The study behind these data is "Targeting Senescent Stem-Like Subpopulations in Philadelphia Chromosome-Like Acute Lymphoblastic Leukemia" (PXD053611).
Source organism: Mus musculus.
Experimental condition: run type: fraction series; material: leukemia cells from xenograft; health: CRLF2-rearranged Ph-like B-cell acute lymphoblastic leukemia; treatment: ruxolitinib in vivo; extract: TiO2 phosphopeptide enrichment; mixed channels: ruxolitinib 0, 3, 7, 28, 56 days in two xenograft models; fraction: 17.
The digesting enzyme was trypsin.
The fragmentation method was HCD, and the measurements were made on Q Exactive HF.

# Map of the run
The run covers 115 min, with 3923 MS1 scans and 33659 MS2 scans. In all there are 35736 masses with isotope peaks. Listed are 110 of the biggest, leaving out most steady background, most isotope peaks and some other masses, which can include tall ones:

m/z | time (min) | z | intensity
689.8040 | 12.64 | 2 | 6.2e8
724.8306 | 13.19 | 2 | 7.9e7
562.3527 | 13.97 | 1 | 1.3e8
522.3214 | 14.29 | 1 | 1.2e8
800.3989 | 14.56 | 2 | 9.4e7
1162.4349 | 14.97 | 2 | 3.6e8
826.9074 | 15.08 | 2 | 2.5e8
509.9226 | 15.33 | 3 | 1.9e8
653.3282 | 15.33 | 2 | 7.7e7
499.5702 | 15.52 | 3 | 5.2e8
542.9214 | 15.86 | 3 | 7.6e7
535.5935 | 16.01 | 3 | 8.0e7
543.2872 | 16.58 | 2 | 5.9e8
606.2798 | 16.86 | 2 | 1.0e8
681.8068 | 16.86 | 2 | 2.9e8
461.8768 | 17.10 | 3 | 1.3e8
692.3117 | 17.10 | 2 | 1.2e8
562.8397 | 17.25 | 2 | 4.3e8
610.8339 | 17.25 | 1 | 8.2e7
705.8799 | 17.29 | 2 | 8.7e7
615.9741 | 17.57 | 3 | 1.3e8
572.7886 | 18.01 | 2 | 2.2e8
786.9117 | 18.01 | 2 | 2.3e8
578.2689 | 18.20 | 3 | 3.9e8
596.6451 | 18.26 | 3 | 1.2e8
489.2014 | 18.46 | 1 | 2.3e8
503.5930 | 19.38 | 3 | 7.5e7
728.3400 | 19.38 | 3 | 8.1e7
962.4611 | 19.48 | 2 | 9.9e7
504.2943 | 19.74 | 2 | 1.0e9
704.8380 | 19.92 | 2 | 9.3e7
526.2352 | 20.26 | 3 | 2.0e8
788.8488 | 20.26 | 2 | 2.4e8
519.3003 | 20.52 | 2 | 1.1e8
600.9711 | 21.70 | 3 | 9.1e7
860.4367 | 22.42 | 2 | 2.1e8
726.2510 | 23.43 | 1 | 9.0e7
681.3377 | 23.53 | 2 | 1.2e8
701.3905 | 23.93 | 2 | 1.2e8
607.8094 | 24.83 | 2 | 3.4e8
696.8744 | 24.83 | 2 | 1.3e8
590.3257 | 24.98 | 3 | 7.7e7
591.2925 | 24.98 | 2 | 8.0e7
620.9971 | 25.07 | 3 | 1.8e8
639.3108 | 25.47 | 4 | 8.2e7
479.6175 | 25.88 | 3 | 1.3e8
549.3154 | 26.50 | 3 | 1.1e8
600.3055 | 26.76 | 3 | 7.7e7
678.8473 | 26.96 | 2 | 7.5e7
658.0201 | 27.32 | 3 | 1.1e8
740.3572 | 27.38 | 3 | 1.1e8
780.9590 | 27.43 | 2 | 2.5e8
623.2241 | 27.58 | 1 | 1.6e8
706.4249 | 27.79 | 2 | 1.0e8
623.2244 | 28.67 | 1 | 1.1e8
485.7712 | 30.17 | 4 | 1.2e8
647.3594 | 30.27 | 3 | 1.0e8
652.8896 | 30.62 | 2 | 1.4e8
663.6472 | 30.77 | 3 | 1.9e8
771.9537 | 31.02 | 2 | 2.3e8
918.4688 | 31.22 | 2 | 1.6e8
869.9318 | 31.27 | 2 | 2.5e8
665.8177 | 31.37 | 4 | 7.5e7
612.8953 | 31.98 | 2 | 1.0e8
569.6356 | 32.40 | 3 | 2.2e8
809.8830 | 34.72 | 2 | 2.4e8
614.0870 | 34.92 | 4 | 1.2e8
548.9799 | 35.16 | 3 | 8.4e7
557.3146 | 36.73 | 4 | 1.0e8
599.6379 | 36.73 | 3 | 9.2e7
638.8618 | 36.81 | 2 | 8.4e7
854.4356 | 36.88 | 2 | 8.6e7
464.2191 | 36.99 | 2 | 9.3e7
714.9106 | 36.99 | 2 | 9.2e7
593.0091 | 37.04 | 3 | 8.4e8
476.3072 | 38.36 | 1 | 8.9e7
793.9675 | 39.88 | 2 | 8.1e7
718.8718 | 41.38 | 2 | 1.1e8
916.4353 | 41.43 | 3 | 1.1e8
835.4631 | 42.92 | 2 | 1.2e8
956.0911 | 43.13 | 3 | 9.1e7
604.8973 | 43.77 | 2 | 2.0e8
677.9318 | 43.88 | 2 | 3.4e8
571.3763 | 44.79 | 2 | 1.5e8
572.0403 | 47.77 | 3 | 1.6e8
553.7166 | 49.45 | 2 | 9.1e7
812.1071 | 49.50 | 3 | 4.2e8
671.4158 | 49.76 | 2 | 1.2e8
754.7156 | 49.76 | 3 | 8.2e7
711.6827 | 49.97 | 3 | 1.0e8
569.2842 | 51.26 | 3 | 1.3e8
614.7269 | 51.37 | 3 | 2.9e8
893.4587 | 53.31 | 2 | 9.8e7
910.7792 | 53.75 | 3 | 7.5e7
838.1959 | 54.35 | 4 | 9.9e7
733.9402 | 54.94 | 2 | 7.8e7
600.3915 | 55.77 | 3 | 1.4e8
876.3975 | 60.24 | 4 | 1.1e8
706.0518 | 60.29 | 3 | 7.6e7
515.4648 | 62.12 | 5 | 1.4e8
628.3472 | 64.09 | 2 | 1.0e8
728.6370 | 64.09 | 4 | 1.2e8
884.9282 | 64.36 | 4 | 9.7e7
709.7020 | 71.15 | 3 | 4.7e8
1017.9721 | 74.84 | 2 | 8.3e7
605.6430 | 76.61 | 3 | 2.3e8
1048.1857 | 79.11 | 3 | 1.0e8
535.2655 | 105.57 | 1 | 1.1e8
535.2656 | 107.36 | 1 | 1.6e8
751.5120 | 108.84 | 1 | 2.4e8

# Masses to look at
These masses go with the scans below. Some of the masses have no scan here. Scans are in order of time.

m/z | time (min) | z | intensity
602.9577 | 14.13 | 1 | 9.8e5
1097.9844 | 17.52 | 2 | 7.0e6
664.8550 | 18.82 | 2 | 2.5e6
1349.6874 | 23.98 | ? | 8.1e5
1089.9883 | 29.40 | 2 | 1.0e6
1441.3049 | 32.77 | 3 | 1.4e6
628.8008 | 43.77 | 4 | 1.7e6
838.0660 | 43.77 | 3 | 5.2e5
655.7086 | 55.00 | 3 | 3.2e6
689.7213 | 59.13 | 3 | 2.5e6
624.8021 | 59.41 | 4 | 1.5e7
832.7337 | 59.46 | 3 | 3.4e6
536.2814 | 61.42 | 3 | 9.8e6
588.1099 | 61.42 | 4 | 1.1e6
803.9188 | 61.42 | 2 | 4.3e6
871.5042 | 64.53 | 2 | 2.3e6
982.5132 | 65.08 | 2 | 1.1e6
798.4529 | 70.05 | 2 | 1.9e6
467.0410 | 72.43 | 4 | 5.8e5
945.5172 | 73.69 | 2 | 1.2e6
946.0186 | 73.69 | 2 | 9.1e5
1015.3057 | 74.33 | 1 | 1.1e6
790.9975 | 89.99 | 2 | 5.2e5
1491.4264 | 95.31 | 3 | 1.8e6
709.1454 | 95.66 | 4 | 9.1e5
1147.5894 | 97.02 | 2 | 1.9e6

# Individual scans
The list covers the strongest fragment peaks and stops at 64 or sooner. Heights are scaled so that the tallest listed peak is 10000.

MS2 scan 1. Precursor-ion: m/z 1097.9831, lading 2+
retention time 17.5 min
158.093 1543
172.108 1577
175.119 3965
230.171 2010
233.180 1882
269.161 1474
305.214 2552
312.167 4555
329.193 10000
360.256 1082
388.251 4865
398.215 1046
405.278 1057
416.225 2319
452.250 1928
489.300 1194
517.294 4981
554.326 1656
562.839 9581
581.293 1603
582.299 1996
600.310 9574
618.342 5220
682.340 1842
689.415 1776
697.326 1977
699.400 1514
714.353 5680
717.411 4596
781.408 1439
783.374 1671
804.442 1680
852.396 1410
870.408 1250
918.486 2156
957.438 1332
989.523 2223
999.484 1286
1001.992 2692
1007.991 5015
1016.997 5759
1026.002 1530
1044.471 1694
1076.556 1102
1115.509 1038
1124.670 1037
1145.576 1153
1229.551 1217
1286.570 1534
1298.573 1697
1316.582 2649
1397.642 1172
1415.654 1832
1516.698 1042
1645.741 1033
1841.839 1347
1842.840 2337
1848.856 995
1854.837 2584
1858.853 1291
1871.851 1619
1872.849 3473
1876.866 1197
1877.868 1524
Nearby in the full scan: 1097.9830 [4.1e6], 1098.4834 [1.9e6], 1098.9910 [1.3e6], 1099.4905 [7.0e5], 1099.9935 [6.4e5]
Peak annotations: y1 +R = 175.119, y3 +PG = 329.193, y4 +S = 416.225, y6 +PS = 600.310, y7 +N = 714.353, b1 +[TMTpro]-M[Oxidation] = 452.250, b2 +E = 581.293, b3 +T = 682.340, b4 +V = 781.408, y1-NH3 = 158.093, y3-NH3 = 312.167, y4-H2O = 398.215, y6-H2O = 582.299, y7-NH3 = 697.326, y8-H3PO4 = 783.374, y9-H3PO4 = 870.408, y10-H3PO4 = 957.438, y11-H3PO4 = 1044.471, y12-H3PO4 = 1115.509, y13-H3PO4 = 1229.551, y14-H3PO4 = 1316.582, y15-H3PO4 = 1415.654, y16-H3PO4 = 1516.698, y17-H3PO4 = 1645.741, b2-CH4SO = 517.294, b3-CH4SO = 618.342, b4-CH4SO = 717.411, b5-CH4SO = 804.442, b6-CH4SO = 918.486, b7-CH4SO = 989.523, b8-CH4SO = 1076.556, tag ion = 305.214
Best candidate: [TMTpro]-M[Oxidation]ETVSNASSSS[Phospho]NPSSPGR [fairly high, 95%]

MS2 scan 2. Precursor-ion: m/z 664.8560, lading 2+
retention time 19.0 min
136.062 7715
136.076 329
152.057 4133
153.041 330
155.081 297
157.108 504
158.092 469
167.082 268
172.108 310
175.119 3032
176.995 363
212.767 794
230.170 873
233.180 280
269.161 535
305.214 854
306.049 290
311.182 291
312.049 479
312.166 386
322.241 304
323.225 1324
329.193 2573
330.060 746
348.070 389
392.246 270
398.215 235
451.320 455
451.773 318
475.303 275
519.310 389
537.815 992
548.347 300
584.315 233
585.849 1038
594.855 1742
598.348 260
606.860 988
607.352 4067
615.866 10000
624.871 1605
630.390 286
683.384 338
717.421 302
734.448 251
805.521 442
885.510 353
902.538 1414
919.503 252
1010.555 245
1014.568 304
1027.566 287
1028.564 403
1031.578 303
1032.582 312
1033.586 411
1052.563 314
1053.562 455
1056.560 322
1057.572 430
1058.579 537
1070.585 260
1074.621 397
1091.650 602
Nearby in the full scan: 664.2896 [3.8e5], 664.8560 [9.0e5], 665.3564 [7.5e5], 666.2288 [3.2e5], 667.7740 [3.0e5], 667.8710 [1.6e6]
Peak annotations: y1 +R = 175.119, y3 +PG = 329.193, b1 +[TMTpro]-S = 392.246, b2 +R = 548.347, b4 +VS = 734.448, y1-H2O = 157.108, y1-NH3 = 158.092, y3-H2O = 311.182, y3-NH3 = 312.166, y4-H3PO4 = 398.215, y6-H3PO4 = 584.315, y7-H3PO4 = 683.384, b3-NH3 = 630.390, b4-NH3 = 717.421, b6-H3PO4 = 902.538, b6-H3PO4^2 = 451.773, parent-H3PO4^2 = 615.866, tag ion = 305.214
Best candidate: [TMTpro]-SRVSVS[Phospho]PGR [high, 99%]

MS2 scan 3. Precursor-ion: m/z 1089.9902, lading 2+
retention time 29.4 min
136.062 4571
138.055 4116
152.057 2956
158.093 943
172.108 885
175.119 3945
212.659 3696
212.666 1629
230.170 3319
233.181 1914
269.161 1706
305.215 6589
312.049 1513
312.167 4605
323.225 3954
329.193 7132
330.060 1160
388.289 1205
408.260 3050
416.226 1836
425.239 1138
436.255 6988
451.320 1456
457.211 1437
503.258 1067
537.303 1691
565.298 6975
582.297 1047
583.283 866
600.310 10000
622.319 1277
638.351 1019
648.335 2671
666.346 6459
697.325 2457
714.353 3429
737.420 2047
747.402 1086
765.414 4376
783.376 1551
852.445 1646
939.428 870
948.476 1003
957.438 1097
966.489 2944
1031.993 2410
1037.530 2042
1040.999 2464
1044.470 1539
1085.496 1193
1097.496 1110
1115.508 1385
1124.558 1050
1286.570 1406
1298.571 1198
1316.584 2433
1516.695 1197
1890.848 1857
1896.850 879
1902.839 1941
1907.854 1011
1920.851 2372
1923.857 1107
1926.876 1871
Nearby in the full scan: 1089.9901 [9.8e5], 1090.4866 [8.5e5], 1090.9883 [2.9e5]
Compared with scan 1, the neutral mass is about 15.99 Da lighter. The peaks in common include scan 1's y1, y3, y4, y6 and y7. Shifted by that mass: that scan's b1 to 436.255, b2 to 565.298, b3 to 666.346, b4 to 765.414.
Peak annotations: y1 +R = 175.119, y3 +PG = 329.193, y4 +S = 416.226, y5 +S = 503.258, y6 +P = 600.310, y7 +N = 714.353, b1 +[TMTpro]-M = 436.255, b2 +E = 565.298, b3 +T = 666.346, b4 +V = 765.414, b5 +S = 852.445, b6 +N = 966.489, b7 +A = 1037.530, b8 +S = 1124.558, y1-NH3 = 158.093, y3-NH3 = 312.167, y6-H2O = 582.297, y6-NH3 = 583.283, y7-NH3 = 697.325, y8-H3PO4 = 783.376, y10-H3PO4 = 957.438, y11-H3PO4 = 1044.470, y12-H3PO4 = 1115.508, y14-H3PO4 = 1316.584, y16-H3PO4 = 1516.695, b3-H2O = 648.335, b4-H2O = 747.402, b6-H2O = 948.476, a1 = 408.260, a2 = 537.303, a3 = 638.351, a4 = 737.420, parent-H3PO4^2 = 1040.999, tag ion = 305.215
Best candidate: [TMTpro]-METVSNASSSS[Phospho]NPSSPGR [fairly high, 90%]

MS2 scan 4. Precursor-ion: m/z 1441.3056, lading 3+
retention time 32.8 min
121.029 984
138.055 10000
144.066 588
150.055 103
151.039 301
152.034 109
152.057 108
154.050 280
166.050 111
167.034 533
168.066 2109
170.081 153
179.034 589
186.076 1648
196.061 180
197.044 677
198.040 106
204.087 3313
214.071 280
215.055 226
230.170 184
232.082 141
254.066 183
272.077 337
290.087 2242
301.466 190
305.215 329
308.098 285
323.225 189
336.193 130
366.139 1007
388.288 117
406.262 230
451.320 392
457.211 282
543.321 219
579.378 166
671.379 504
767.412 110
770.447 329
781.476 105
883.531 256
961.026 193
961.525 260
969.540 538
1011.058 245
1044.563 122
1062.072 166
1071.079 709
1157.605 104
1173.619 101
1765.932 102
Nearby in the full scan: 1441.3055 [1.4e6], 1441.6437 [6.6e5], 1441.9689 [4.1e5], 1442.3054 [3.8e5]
Peak annotations: y1 +K[TMTpro] = 451.320, y2 +Q = 579.378, y4 +TT = 781.476, b1 +[TMTpro]-T = 406.262, b2 +H = 543.321, b3 +Q = 671.379, b3^2 = 336.193, b4 +V = 770.447, b5 +L = 883.531, b7 +C[Carbamidomethyl]N = 1157.605, ox HexNAc fragment = 138.055, ox HexNAc fragment = 144.066, ox HexNAc-2H2O = 168.066, ox HexNAc-H2O = 186.076, ox HexNAc = 204.087, ox HexHexNAc = 366.139, Y0^2 = 969.540, Y1^2 = 1071.079, tag ion = 305.215
Best candidate: [TMTpro]-THQVLC[Carbamidomethyl]NTTQK[TMTpro], glycosylated (about 2384 Da of glycan, composition uncertain) [fairly high, 90%]

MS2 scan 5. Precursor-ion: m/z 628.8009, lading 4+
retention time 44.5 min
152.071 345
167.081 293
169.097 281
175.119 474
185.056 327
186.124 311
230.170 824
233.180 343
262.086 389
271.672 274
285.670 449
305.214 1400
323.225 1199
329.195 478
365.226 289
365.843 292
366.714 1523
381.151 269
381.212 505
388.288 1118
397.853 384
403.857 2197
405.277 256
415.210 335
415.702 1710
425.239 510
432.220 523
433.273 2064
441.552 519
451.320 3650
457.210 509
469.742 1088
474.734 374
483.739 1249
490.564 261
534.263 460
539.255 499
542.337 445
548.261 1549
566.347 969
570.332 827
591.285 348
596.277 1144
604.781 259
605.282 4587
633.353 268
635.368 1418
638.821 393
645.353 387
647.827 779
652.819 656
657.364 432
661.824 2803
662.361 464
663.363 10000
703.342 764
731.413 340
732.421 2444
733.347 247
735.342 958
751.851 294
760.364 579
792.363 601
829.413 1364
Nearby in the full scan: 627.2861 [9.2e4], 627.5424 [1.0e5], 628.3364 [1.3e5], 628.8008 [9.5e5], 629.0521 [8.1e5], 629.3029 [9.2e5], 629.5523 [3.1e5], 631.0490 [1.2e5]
Peak annotations: y1 +K[TMTpro] = 451.320, y2 +D = 566.347, y3 +S[Phospho] = 733.347, y4^2 +P = 415.702, b1 +[TMTpro]-Q = 433.273, b2 +H = 570.332, b2^2 = 285.670, b3 +S = 657.364, b5 +GD = 829.413, b5^2 = 415.210, b6^2 +H = 483.739, b7^2 +E = 548.261, b7^3 = 365.843, b8^2 +N = 605.282, b8^3 = 403.857, b9^2 +L = 661.824, b9^3 = 441.552, b10^2 +M[Oxidation] = 735.342, b10^3 = 490.564, b11^2 +N = 792.363, y3-H3PO4 = 635.368, y4-H3PO4 = 732.421, y4-H3PO4^2 = 366.714, b6-H2O^2 = 474.734, b7-H2O^2 = 539.255, b8-H2O^2 = 596.277, b9-H2O^2 = 652.819, a1 = 405.277, a2 = 542.337, internal-M[Oxidation]N = 262.086, internal-HEN = 381.151, tag ion = 305.214
Best candidate: [TMTpro]-QHSGDHENLM[Oxidation]NVPS[Phospho]DK[TMTpro] [high, 99%]

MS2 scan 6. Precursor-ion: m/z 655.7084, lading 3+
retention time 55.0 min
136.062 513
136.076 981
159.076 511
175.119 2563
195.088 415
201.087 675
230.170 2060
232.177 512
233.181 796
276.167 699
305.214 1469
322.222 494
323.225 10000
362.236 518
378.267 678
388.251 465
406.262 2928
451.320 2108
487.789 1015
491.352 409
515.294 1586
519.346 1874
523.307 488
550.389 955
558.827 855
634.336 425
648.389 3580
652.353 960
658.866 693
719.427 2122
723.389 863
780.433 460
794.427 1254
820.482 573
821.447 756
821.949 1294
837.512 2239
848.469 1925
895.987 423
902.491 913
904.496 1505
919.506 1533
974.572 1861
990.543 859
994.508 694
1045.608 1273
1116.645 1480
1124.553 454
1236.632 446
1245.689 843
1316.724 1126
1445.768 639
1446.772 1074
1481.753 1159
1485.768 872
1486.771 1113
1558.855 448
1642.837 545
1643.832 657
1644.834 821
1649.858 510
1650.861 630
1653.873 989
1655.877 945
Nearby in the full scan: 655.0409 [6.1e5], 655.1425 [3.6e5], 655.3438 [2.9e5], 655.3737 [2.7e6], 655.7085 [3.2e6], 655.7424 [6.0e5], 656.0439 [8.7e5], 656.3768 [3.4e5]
Peak annotations: -
Best candidate: unidentified

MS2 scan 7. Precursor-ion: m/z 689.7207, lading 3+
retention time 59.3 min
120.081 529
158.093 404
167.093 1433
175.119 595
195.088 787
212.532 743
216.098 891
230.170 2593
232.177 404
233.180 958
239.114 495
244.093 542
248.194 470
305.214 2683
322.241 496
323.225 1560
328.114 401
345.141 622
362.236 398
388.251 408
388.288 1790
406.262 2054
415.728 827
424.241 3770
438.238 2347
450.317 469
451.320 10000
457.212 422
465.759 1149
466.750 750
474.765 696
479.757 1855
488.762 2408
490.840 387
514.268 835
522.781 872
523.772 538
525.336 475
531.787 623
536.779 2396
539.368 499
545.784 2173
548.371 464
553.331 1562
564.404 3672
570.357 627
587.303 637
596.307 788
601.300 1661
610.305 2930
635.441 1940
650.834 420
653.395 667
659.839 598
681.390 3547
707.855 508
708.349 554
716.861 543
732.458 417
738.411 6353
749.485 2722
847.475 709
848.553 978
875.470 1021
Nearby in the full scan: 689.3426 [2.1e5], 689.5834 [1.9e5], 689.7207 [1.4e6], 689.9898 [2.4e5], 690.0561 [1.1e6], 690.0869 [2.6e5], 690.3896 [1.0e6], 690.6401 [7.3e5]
Peak annotations: y1 +K[TMTpro] = 451.320, y2 +I = 564.404, y3 +A = 635.441, y4 +N = 749.485, y5 +V = 848.553, b1 +[TMTpro]-T = 406.262, b2 +F = 553.331, b3 +Q = 681.390, b4 +G = 738.411, b5 +H = 875.470, b5^2 = 438.238, b6^2 +T = 488.762, b7^2 +N = 545.784, b8^2 +E = 610.305, b9^2 +V = 659.839, b10^2 +N = 716.861, y4-NH3 = 732.458, b6-H2O^2 = 479.757, b7-H2O^2 = 536.779, b8-H2O^2 = 601.300, b9-H2O^2 = 650.834, b10-H2O^2 = 707.855, b10-NH3^2 = 708.349, a2 = 525.336, a3 = 653.395, a5 = 847.475, internal-GH-CO = 167.093, internal-GH = 195.088, internal-TN = 216.098, internal-HT = 239.114, internal-NE = 244.093, internal-TNE = 345.141, Imm-F = 120.081, tag ion = 305.214
Best candidate: [TMTpro]-TFQGHTNEVNAIK[TMTpro] [high, 99%]

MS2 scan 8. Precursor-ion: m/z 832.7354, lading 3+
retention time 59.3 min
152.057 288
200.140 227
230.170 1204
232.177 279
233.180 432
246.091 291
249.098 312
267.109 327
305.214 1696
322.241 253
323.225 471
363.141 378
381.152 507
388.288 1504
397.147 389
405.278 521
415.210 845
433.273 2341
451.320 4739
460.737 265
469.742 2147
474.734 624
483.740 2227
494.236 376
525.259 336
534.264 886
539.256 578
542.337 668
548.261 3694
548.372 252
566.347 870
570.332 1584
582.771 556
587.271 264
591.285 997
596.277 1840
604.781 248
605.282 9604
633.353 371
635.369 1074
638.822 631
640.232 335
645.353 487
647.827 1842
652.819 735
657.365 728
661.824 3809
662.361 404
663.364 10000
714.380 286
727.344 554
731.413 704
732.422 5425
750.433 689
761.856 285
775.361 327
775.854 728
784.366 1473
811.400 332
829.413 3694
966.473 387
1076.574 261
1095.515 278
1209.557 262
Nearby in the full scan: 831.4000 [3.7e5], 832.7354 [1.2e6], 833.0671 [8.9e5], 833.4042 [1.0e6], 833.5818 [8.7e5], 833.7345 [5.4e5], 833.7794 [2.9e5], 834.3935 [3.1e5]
Compared with scan 5, this peptide measures about 15.99 Da lighter. Recurring here: scan 5's b5, b5^2, b6^2, b7^2, b8^2, b9^2, y1 and y2. Moved by the same mass, divided by the ion's charge: scan 5's b10^2 to 727.344, b11^2 to 784.366.
Peak annotations: y1 +K[TMTpro] = 451.320, y2 +D = 566.347, b1 +[TMTpro]-Q = 433.273, b2 +H = 570.332, b3 +S = 657.365, b4 +G = 714.380, b5 +D = 829.413, b5^2 = 415.210, b6 +H = 966.473, b6^2 = 483.740, b7 +E = 1095.515, b7^2 = 548.261, b8 +N = 1209.557, b8^2 = 605.282, b9^2 +L = 661.824, b10^2 +M = 727.344, b11^2 +N = 784.366, y3-H3PO4 = 635.369, y4-H3PO4 = 732.422, y7-H3PO4 = 1076.574, b5-H2O = 811.400, b6-H2O^2 = 474.734, b7-H2O^2 = 539.256, b8-H2O^2 = 596.277, b9-H2O^2 = 652.819, b11-H2O^2 = 775.361, b11-NH3^2 = 775.854, a1 = 405.278, a2 = 542.337, internal-MN = 246.091, internal-HE-H2O = 249.098, internal-HE = 267.109, internal-HEN-H2O = 363.141, internal-HEN = 381.152, internal-HSGD = 397.147, internal-HENL = 494.236, tag ion = 305.214
Best candidate: [TMTpro]-QHSGDHENLMNVPS[Phospho]DK[TMTpro] [high, 99%]

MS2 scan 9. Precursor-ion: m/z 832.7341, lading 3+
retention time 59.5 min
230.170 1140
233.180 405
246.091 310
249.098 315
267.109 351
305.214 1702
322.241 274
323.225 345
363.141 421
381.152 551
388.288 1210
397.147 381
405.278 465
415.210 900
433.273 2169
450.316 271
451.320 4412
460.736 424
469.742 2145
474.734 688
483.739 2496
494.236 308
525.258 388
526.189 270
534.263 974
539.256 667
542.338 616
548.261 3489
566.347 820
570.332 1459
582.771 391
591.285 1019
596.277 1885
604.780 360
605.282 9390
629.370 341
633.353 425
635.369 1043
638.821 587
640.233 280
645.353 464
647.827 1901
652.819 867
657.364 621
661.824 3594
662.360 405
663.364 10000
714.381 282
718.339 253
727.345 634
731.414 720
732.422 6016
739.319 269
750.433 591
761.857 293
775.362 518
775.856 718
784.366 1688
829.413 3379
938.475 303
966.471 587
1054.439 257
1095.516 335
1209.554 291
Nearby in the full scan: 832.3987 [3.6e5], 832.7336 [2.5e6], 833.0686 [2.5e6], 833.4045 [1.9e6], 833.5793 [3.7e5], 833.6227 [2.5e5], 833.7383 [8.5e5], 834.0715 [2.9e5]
Same precursor as scan 8 and at about the same time. Recurring here: that scan's b7^2, b8, b8^2, b9^2, b10^2, b11^2, y1 and y2.
Peak annotations: y1 +K[TMTpro] = 451.320, y2 +D = 566.347, b1 +[TMTpro]-Q = 433.273, b2 +H = 570.332, b3 +S = 657.364, b4 +G = 714.381, b5 +D = 829.413, b5^2 = 415.210, b6 +H = 966.471, b6^2 = 483.739, b7 +E = 1095.516, b7^2 = 548.261, b8 +N = 1209.554, b8^2 = 605.282, b9^2 +L = 661.824, b10^2 +M = 727.345, b11^2 +N = 784.366, y3-H3PO4 = 635.369, y4-H3PO4 = 732.422, b6-H2O^2 = 474.734, b7-H2O^2 = 539.256, b8-H2O^2 = 596.277, b9-H2O^2 = 652.819, b10-H2O^2 = 718.339, b11-H2O^2 = 775.362, b11-NH3^2 = 775.856, a1 = 405.278, a2 = 542.338, a3 = 629.370, a6 = 938.475, internal-MN = 246.091, internal-HE-H2O = 249.098, internal-HE = 267.109, internal-HEN-H2O = 363.141, internal-HEN = 381.152, internal-HSGD = 397.147, internal-HENL = 494.236, tag ion = 305.214
Best candidate: [TMTpro]-QHSGDHENLMNVPS[Phospho]DK[TMTpro] [high, 99%]

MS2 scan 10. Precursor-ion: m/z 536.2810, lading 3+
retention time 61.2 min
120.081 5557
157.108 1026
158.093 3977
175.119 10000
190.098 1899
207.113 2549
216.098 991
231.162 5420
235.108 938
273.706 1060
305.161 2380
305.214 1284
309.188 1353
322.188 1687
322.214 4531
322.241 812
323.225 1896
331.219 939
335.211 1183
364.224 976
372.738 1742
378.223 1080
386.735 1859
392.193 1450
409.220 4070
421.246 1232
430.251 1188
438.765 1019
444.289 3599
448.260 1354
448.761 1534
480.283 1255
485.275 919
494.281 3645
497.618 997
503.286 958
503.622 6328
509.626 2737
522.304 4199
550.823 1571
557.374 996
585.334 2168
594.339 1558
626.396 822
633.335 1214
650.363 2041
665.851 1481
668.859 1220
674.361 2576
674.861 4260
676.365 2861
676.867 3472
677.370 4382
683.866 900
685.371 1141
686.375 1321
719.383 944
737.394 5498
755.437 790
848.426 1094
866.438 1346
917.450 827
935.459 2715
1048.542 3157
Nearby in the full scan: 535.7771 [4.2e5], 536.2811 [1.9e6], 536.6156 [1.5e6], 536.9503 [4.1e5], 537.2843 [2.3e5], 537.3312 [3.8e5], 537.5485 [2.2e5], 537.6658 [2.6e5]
Peak annotations: y1 +R = 175.119, y2 +F = 322.188, y3 +S = 409.220, y4 +L = 522.304, y5 +Q = 650.363, y6 +S = 737.394, y7 +E = 866.438, b1^2 +[TMTpro]-R = 231.162, y1-H2O = 157.108, y1-NH3 = 158.093, y2-NH3 = 305.161, y3-NH3 = 392.193, y5-NH3 = 633.335, y6-H2O = 719.383, y7-H2O = 848.426, y8-H3PO4 = 935.459, y9-H3PO4 = 1048.542, b2-NH3 = 557.374, b3-H3PO4^2 = 322.214, b4-H3PO4^2 = 386.735, b5-H3PO4^2 = 430.251, b6-H3PO4^2 = 494.281, b7-H3PO4^2 = 550.823, b8-H3PO4^2 = 594.339, parent-H3PO4^3 = 503.622, internal-SF-CO = 207.113, internal-SQ = 216.098, internal-SF = 235.108, Imm-F = 120.081, tag ion = 305.214
Best candidate: [TMTpro]-RLS[Phospho]ESQLSFR [high, 99%]

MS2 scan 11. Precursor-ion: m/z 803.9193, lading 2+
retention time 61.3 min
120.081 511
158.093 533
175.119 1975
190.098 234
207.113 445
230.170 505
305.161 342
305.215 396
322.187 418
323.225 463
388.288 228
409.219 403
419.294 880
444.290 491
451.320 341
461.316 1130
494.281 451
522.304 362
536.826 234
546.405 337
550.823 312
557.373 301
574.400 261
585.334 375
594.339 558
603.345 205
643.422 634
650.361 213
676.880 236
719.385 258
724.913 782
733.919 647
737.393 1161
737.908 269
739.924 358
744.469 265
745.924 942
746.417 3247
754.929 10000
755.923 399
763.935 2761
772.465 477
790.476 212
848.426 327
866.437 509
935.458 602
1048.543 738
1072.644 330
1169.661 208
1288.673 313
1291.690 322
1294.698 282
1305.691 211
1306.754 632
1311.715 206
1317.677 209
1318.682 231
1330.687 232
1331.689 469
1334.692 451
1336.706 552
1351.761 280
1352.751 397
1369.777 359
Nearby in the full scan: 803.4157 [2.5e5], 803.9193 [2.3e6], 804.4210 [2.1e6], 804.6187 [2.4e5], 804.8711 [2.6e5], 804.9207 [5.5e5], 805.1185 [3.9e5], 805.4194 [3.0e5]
Same neutral mass as scan 10, at another charge and at about the same time. Recurring here: that scan's y1, y2, y3, y4, y5, y6 and y7.
Peak annotations: y1 +R = 175.119, y2 +F = 322.187, y3 +S = 409.219, y4 +L = 522.304, y5 +Q = 650.361, y6 +S = 737.393, y7 +E = 866.437, b1 +[TMTpro]-R = 461.316, b2 +L = 574.400, y1-NH3 = 158.093, y2-NH3 = 305.161, y6-H2O = 719.385, y7-H2O = 848.426, y8-H3PO4 = 935.458, y9-H3PO4 = 1048.543, b2-NH3 = 557.373, b3-H3PO4 = 643.422, b4-H3PO4 = 772.465, b6-H3PO4^2 = 494.281, b7-H3PO4^2 = 550.823, b8-H3PO4^2 = 594.339, a2 = 546.405, parent-H3PO4^2 = 754.929, Imm-F = 120.081, tag ion = 305.215
Best candidate: [TMTpro]-RLS[Phospho]ESQLSFR [fairly high, 95%]

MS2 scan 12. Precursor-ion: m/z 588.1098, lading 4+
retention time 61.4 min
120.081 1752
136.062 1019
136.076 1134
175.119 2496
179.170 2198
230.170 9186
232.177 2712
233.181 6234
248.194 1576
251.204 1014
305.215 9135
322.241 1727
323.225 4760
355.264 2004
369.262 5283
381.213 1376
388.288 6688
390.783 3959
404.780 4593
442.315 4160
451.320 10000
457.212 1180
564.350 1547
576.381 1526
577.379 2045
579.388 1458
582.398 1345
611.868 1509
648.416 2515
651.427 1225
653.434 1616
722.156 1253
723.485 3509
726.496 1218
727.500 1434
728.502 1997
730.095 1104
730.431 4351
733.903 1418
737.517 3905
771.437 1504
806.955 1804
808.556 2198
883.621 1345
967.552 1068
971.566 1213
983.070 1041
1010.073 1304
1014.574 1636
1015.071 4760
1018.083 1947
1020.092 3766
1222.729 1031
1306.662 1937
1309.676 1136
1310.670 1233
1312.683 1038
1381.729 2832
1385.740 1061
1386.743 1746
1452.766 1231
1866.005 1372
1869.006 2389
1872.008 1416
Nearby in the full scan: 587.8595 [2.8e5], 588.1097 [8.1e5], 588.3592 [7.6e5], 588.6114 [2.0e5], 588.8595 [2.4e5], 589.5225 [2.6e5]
Peak annotations: -
Best candidate: unidentified

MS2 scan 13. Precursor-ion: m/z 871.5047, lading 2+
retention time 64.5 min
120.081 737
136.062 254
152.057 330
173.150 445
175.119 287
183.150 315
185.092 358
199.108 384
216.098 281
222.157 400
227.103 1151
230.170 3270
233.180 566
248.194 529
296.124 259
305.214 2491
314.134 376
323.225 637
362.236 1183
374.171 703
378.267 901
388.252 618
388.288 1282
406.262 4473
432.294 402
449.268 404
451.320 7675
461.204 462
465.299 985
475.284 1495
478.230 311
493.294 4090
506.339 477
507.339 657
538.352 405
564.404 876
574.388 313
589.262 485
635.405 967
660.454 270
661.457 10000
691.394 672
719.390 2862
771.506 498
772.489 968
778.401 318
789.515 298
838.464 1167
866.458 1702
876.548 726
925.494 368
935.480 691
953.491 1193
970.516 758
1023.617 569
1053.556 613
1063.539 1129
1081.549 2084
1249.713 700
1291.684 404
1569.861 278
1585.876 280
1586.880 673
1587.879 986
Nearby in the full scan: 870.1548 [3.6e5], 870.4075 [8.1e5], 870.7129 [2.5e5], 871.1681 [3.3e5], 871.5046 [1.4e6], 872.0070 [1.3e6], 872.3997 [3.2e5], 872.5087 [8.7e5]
Peak annotations: y1 +K[TMTpro] = 451.320, y2 +L = 564.404, y3 +P = 661.457, y4 +Q = 789.515, y5 +S = 876.548, y6 +F = 1023.617, y8 +PE = 1249.713, b1 +[TMTpro]-T = 406.262, b2 +S = 493.294, b4 +PE = 719.390, b5 +F = 866.458, b6 +S = 953.491, b7 +Q = 1081.549, b9 +PL = 1291.684, y4-H2O = 771.506, y4-NH3 = 772.489, b2-H2O = 475.284, b6-H2O = 935.480, b7-H2O = 1063.539, a1 = 378.267, a2 = 465.299, a4 = 691.394, a5 = 838.464, a6 = 925.494, a7 = 1053.556, internal-SP = 185.092, internal-PE-CO = 199.108, internal-SQ = 216.098, internal-PE = 227.103, internal-SPE-H2O = 296.124, internal-SPE = 314.134, internal-PEF = 374.171, internal-SPEF = 461.204, internal-PEFSQ = 589.262, Imm-F = 120.081, tag ion = 305.214
Best candidate: [TMTpro]-TSPEFSQPLK[TMTpro] [high, 99%]

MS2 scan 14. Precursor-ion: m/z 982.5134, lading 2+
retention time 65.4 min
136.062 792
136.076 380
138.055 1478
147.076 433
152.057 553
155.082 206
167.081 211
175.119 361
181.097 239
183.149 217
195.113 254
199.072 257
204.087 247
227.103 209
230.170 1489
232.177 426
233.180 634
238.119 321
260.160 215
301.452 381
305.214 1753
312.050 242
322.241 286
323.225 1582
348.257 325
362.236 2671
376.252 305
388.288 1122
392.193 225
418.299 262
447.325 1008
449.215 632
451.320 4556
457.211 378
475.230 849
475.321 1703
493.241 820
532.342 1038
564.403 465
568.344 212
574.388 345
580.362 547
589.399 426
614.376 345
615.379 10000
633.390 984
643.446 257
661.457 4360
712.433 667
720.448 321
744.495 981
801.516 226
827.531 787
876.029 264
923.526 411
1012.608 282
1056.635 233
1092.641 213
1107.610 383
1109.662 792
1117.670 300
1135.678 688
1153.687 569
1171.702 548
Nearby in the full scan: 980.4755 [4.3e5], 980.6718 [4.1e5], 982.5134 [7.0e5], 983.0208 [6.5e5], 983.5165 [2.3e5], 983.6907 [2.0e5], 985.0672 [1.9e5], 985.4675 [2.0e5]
Peak annotations: y1 +K[TMTpro] = 451.320, y2 +I = 564.403, y3 +P = 661.457, b1 +[TMTpro]-G = 362.236, b2 +I = 475.321, b3 +G = 532.342, y3-H2O = 643.446, y4-H3PO4 = 744.495, y7-H3PO4 = 1056.635, y8-H3PO4 = 1153.687, b4-H3PO4 = 615.379, b5-H3PO4 = 712.433, b7-H3PO4 = 923.526, a2 = 447.325, internal-PP = 195.113, tag ion = 305.214
Best candidate: [TMTpro]-GIGT[Phospho]PPNTT[Phospho]PIK[TMTpro] [fairly high, 95%]

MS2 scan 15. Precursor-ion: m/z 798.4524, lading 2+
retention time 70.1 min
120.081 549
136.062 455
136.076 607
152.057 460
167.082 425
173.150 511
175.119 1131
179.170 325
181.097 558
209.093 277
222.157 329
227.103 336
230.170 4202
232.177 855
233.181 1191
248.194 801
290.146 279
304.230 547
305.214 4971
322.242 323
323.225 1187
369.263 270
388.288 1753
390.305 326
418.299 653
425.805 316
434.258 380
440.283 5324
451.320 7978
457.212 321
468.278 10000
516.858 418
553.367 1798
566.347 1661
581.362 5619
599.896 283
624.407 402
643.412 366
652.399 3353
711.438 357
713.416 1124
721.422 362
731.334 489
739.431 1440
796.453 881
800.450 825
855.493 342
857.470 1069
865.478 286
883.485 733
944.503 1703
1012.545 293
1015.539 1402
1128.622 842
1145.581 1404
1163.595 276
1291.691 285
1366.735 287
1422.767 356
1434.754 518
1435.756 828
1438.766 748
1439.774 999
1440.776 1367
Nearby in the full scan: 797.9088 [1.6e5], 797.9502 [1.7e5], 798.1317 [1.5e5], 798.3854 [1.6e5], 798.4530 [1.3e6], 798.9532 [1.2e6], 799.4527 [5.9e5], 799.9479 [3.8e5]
Peak annotations: y1 +K[TMTpro] = 451.320, y2 +D = 566.347, y3 +F = 713.416, y4 +S = 800.450, y5 +G = 857.470, y6 +S = 944.503, y7 +A = 1015.539, y8 +L = 1128.622, b1 +[TMTpro]-Y = 468.278, b2 +L = 581.362, b3 +A = 652.399, b4 +S = 739.431, b5 +G = 796.453, b6 +S = 883.485, b8 +FD = 1145.581, b4-H2O = 721.422, b6-H2O = 865.478, b7-H2O = 1012.545, a1 = 440.283, a2 = 553.367, a3 = 624.407, a4 = 711.438, a6 = 855.493, Imm-F = 120.081, Imm-Y = 136.076, tag ion = 305.214
Best candidate: [TMTpro]-YLASGSFDK[TMTpro] [high, 99%]

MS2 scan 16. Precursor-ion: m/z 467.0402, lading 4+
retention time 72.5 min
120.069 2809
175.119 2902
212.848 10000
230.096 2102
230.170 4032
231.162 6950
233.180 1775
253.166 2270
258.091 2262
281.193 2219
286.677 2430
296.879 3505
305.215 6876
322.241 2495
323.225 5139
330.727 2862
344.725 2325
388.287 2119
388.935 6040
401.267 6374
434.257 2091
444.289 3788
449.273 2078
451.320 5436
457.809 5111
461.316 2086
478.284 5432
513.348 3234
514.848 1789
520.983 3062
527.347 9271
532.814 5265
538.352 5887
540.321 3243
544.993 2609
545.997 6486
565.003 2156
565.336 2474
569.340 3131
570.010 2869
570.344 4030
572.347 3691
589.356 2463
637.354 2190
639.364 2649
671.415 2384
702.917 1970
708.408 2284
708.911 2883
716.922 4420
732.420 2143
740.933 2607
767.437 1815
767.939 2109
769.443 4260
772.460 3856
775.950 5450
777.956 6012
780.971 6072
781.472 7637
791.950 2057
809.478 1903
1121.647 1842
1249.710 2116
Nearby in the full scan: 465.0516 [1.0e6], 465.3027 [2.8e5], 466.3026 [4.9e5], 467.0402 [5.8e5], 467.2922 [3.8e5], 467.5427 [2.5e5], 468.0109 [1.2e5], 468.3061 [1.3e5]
Peak annotations: y1 +K[TMTpro] = 451.320, y2 +S = 538.352, y6^2 = 532.814, y7^2 +L = 589.356, y9^2 +QV = 702.917, b1 +[TMTpro]-R = 461.316, b1^2 = 231.162, b3^2 +QV = 344.725, b4^2 +L = 401.267, b5^2 +I = 457.809, b2-NH3 = 572.347, b2-NH3^2 = 286.677, b3-NH3 = 671.415, b6-NH3^2 = 527.347, tag ion = 305.215
Best candidate: [TMTpro]-RQVLIRPC[Carbamidomethyl]SK[TMTpro] [high, 99%]

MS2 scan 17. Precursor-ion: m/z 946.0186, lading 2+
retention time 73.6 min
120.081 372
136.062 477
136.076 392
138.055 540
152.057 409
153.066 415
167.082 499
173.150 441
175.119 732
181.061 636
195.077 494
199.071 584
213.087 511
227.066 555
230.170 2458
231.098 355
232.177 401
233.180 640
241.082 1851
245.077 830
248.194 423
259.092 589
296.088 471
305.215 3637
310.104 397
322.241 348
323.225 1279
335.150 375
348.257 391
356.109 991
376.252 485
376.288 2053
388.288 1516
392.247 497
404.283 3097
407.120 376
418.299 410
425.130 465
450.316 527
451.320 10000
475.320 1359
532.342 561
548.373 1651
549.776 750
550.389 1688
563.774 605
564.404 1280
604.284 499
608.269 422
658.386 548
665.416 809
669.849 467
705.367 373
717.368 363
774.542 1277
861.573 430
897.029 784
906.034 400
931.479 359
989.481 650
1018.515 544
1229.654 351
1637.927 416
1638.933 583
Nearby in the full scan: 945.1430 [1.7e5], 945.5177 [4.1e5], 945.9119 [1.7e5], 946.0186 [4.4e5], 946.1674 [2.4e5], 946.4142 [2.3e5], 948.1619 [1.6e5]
Peak annotations: y1 +K[TMTpro] = 451.320, y2 +L = 564.404, y4 +PL = 774.542, y5 +S = 861.573, b1 +[TMTpro]-V = 404.283, b2 +A = 475.320, b3 +G = 532.342, b5-H3PO4 = 658.386, b8-H3PO4 = 931.479, b9-H3PO4 = 1018.515, a1 = 376.288, tag ion = 305.215
Best candidate: [TMTpro]-VAGGS[Phospho]GSESPLLK[TMTpro] as its M+1 isotope [medium, 70%] or [TMTpro]-VAGGSGS[Phospho]ESPLLK[TMTpro] as its M+1 isotope [very low, 25%]
Too few site-determining ions to place the modification firmly.

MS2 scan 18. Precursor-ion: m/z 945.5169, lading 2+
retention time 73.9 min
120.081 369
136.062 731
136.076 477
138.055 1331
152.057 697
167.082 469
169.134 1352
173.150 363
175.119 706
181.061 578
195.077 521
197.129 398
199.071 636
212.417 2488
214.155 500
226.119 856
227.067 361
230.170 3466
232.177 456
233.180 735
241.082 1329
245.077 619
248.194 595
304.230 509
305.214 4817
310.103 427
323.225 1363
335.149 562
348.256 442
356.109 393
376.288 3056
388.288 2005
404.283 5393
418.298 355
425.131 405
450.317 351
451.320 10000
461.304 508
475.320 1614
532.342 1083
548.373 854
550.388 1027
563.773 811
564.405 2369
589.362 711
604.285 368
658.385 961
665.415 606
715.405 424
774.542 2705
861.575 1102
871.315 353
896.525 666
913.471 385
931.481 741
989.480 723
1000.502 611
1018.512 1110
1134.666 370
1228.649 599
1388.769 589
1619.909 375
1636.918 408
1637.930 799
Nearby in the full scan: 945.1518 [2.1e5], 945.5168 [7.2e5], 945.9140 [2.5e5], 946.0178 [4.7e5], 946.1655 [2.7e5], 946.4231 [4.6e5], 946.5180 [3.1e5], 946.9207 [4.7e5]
Peak annotations: y1 +K[TMTpro] = 451.320, y2 +L = 564.405, y4 +PL = 774.542, y5 +S = 861.575, y8 +GSE = 1134.666, b1 +[TMTpro]-V = 404.283, b2 +A = 475.320, b3 +G = 532.342, b4 +G = 589.362, y12-H3PO4 = 1388.769, b5-H3PO4 = 658.385, b6-H3PO4 = 715.405, b8-H3PO4 = 931.481, b9-H3PO4 = 1018.512, b11-H3PO4 = 1228.649, a1 = 376.288, parent-H3PO4^2 = 896.525, tag ion = 305.214
Best candidate: [TMTpro]-VAGGS[Phospho]GSESPLLK[TMTpro] [fairly high, 95%]

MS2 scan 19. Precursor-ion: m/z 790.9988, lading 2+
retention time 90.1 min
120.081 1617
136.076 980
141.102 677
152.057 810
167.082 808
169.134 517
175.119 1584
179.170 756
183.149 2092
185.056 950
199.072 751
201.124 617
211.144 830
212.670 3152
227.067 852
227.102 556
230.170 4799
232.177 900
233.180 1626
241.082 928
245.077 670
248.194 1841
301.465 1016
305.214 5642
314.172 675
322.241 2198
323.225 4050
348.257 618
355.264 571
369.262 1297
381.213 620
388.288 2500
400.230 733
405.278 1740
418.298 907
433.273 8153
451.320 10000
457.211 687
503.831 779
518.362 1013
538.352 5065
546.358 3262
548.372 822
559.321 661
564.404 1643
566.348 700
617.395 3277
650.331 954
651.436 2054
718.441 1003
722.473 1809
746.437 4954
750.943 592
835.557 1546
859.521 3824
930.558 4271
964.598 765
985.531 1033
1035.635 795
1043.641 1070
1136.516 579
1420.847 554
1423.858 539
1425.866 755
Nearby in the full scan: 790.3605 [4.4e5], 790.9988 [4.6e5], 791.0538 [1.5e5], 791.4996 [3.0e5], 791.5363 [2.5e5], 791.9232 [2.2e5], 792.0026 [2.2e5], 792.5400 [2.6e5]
Peak annotations: y1 +K[TMTpro] = 451.320, y2 +S = 538.352, y3 +I = 651.436, y4 +A = 722.473, y5 +L = 835.557, y6 +E = 964.598, y7 +A = 1035.635, b1 +[TMTpro]-Q = 433.273, b2 +L = 546.358, b3 +A = 617.395, b4 +E = 746.437, b5 +L = 859.521, b6 +A = 930.558, b7 +I = 1043.641, y8-NH3^2 = 566.348, a1 = 405.278, a2 = 518.362, a4 = 718.441, internal-IS = 201.124, internal-LAE = 314.172, tag ion = 305.214
Best candidate: [TMTpro]-QLAELAISK[TMTpro] [high, 99%]

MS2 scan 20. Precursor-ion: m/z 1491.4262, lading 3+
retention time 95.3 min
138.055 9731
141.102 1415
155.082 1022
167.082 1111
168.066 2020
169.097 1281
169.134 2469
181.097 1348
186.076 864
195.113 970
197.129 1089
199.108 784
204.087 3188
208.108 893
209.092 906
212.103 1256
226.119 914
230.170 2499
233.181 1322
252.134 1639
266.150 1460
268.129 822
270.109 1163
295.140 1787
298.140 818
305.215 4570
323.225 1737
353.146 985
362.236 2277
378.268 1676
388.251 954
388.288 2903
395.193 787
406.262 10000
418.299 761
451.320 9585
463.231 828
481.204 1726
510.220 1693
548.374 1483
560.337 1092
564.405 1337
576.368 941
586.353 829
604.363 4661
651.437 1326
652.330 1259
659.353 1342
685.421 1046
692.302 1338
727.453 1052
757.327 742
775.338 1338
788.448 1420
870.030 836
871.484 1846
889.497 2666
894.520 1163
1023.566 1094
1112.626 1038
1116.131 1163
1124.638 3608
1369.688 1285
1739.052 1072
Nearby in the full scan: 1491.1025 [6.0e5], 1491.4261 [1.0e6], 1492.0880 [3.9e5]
Peak annotations: y1 +K[TMTpro] = 451.320, y2 +L = 564.405, y3 +S = 651.437, y5 +EN = 894.520, y6 +E = 1023.566, y10 = 1739.052, y10^2 = 870.030, y15^2 = 1124.638, b1 +[TMTpro]-T = 406.262, b3 +PT = 604.363, b5 +PS = 788.448, b6 +T = 889.497, y15-NH3^2 = 1116.131, b3-H2O = 586.353, b6-H2O = 871.484, b11-H3PO4 = 1369.688, a1 = 378.268, a3 = 576.368, internal-PAP = 266.150, internal-PGD = 270.109, internal-PAE = 298.140, internal-PPAE = 395.193, internal-PPAED = 510.220, tag ion = 305.215
Best candidate: [TMTpro]-TPTPSTPGDT[Phospho]QPNT[Phospho]PAPVPPAEDGIK[TMTpro]IEENSLK[TMTpro] as its M+1 isotope [medium, 75%] or [TMTpro]-TPTPST[Phospho]PGDTQPNT[Phospho]PAPVPPAEDGIK[TMTpro]IEENSLK[TMTpro] as its M+1 isotope [very low, 10%] or none of these [very low, 15%]
Too few site-determining ions to place the modification firmly.

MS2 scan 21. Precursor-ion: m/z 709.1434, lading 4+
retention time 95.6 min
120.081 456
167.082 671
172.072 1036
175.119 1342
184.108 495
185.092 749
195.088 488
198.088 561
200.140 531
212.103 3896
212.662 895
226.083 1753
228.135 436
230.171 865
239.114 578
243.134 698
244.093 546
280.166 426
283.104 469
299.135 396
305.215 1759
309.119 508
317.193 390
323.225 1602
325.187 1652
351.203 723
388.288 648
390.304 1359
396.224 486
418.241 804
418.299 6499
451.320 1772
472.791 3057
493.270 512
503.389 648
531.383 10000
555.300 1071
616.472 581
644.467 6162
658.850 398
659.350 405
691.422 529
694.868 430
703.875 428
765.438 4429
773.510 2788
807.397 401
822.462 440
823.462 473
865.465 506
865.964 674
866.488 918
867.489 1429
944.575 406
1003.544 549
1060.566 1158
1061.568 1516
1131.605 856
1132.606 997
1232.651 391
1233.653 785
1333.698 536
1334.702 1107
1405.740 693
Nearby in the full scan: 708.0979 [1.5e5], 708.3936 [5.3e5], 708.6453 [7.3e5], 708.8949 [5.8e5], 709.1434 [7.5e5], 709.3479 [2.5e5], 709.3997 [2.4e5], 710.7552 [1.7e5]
Peak annotations: y1 +R = 175.119, y3 +AA = 317.193, y4 +T = 418.241, y5 +H = 555.300, y7 +PL = 765.438, y8 +T = 866.488, y9 +H = 1003.544, y10 +G = 1060.566, y11 +A = 1131.605, y12 +T = 1232.651, y13 +T = 1333.698, b1 +[TMTpro]-L = 418.299, b2 +L = 531.383, b3 +L = 644.467, b4 +E = 773.510, b6 +NG = 944.575, y9-H2O^2 = 493.270, a1 = 390.304, a2 = 503.389, a3 = 616.472, internal-SP-H2O = 167.082, internal-NG = 172.072, internal-SP = 185.092, internal-GH = 195.088, internal-EN-H2O = 226.083, internal-HT = 239.114, internal-LE = 243.134, internal-EN = 244.093, tag ion = 305.215, y8+i = 867.489, y10+i = 1061.568, y11+i = 1132.606, y12+i = 1233.653, y13+i = 1334.702
Best candidate: [TMTpro]-LLLENGASPN[Deamidated]LATTAGHTPLHTAAR as its M+2 isotope [low, 60%] or [TMTpro]-LLLENGASPNLATTAGHTPLHTAAR as its M+3 isotope [very low, 30%]
A deamidated peptide is hard to tell from a heavier isotope of the unmodified one.

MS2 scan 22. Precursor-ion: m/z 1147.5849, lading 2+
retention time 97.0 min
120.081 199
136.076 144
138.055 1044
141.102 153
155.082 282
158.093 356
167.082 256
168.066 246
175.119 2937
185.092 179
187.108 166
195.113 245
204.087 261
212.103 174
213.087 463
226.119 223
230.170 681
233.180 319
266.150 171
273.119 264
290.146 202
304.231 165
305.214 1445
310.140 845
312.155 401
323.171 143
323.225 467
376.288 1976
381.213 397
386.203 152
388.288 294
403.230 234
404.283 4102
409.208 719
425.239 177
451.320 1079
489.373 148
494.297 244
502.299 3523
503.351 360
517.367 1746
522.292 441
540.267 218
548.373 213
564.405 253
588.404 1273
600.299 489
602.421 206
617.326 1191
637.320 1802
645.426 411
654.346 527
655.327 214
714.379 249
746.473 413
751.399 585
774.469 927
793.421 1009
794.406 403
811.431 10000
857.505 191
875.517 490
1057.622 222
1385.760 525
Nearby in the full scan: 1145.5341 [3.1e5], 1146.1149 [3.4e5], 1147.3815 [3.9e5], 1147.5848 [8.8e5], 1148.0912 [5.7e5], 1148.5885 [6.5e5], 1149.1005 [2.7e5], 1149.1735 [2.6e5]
Peak annotations: y1 +R = 175.119, y2 +D = 290.146, y3 +L = 403.230, y4 +V = 502.299, y5 +D = 617.326, y6 +P = 714.379, y7 +P = 811.431, b1 +[TMTpro]-V = 404.283, b2 +L = 517.367, b3 +A = 588.404, b4 +G = 645.426, b5 +E = 774.469, b6 +T = 875.517, y1-NH3 = 158.093, y2-NH3 = 273.119, y3-NH3 = 386.203, y5-NH3 = 600.299, y7-H2O = 793.421, y7-NH3 = 794.406, b6-H2O = 857.505, b8-H3PO4 = 1057.622, b11-H3PO4 = 1385.760, a1 = 376.288, a2 = 489.373, a5 = 746.473, internal-DP-CO = 185.092, internal-PP = 195.113, internal-DP = 213.087, internal-DPP = 310.140, internal-PDV = 312.155, internal-PPDV = 409.208, internal-PDVL = 425.239, internal-PPDVL = 522.292, internal-PDVLD = 540.267, internal-PPDVLD = 637.320, tag ion = 305.214
Best candidate: [TMTpro]-VLAGETLS[Phospho]VNDPPDVLDR [fairly high, 95%]

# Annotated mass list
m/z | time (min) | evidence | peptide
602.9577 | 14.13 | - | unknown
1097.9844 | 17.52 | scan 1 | [TMTpro]-M[Oxidation]ETVSNASSSS[Phospho]NPSSPGR
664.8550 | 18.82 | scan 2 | [TMTpro]-SRVSVS[Phospho]PGR
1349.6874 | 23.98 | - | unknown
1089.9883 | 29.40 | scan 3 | [TMTpro]-METVSNASSSS[Phospho]NPSSPGR
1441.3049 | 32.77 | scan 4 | [TMTpro]-THQVLC[Carbamidomethyl]NTTQK[TMTpro] carrying about 2384 Da of N-glycan of unsettled composition
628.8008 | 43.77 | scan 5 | [TMTpro]-QHSGDHENLM[Oxidation]NVPS[Phospho]DK[TMTpro]
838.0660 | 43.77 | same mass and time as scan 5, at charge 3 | [TMTpro]-QHSGDHENLM[Oxidation]NVPS[Phospho]DK[TMTpro]
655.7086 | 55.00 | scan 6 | unknown
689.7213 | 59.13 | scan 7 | [TMTpro]-TFQGHTNEVNAIK[TMTpro]
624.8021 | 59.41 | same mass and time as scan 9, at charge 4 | [TMTpro]-QHSGDHENLMNVPS[Phospho]DK[TMTpro]
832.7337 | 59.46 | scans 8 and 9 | [TMTpro]-QHSGDHENLMNVPS[Phospho]DK[TMTpro]
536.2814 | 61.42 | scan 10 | [TMTpro]-RLS[Phospho]ESQLSFR
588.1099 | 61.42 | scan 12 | unknown
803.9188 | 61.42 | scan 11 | [TMTpro]-RLS[Phospho]ESQLSFR
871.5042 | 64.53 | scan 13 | [TMTpro]-TSPEFSQPLK[TMTpro]
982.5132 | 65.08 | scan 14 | [TMTpro]-GIGT[Phospho]PPNTT[Phospho]PIK[TMTpro]
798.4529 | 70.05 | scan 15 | [TMTpro]-YLASGSFDK[TMTpro]
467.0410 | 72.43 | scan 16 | [TMTpro]-RQVLIRPC[Carbamidomethyl]SK[TMTpro]
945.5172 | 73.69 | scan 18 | [TMTpro]-VAGGS[Phospho]GSESPLLK[TMTpro]
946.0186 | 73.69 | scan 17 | [TMTpro]-VAGGS[Phospho]GSESPLLK[TMTpro] as its M+1 isotope (site uncertain)
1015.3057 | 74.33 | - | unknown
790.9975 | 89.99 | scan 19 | [TMTpro]-QLAELAISK[TMTpro]
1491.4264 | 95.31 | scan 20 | [TMTpro]-TPTPSTPGDT[Phospho]QPNT[Phospho]PAPVPPAEDGIK[TMTpro]IEENSLK[TMTpro] as its M+1 isotope (site uncertain)
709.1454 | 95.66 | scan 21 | [TMTpro]-LLLENGASPN[Deamidated]LATTAGHTPLHTAAR as its M+2 isotope (uncertain)
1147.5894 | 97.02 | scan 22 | [TMTpro]-VLAGETLS[Phospho]VNDPPDVLDR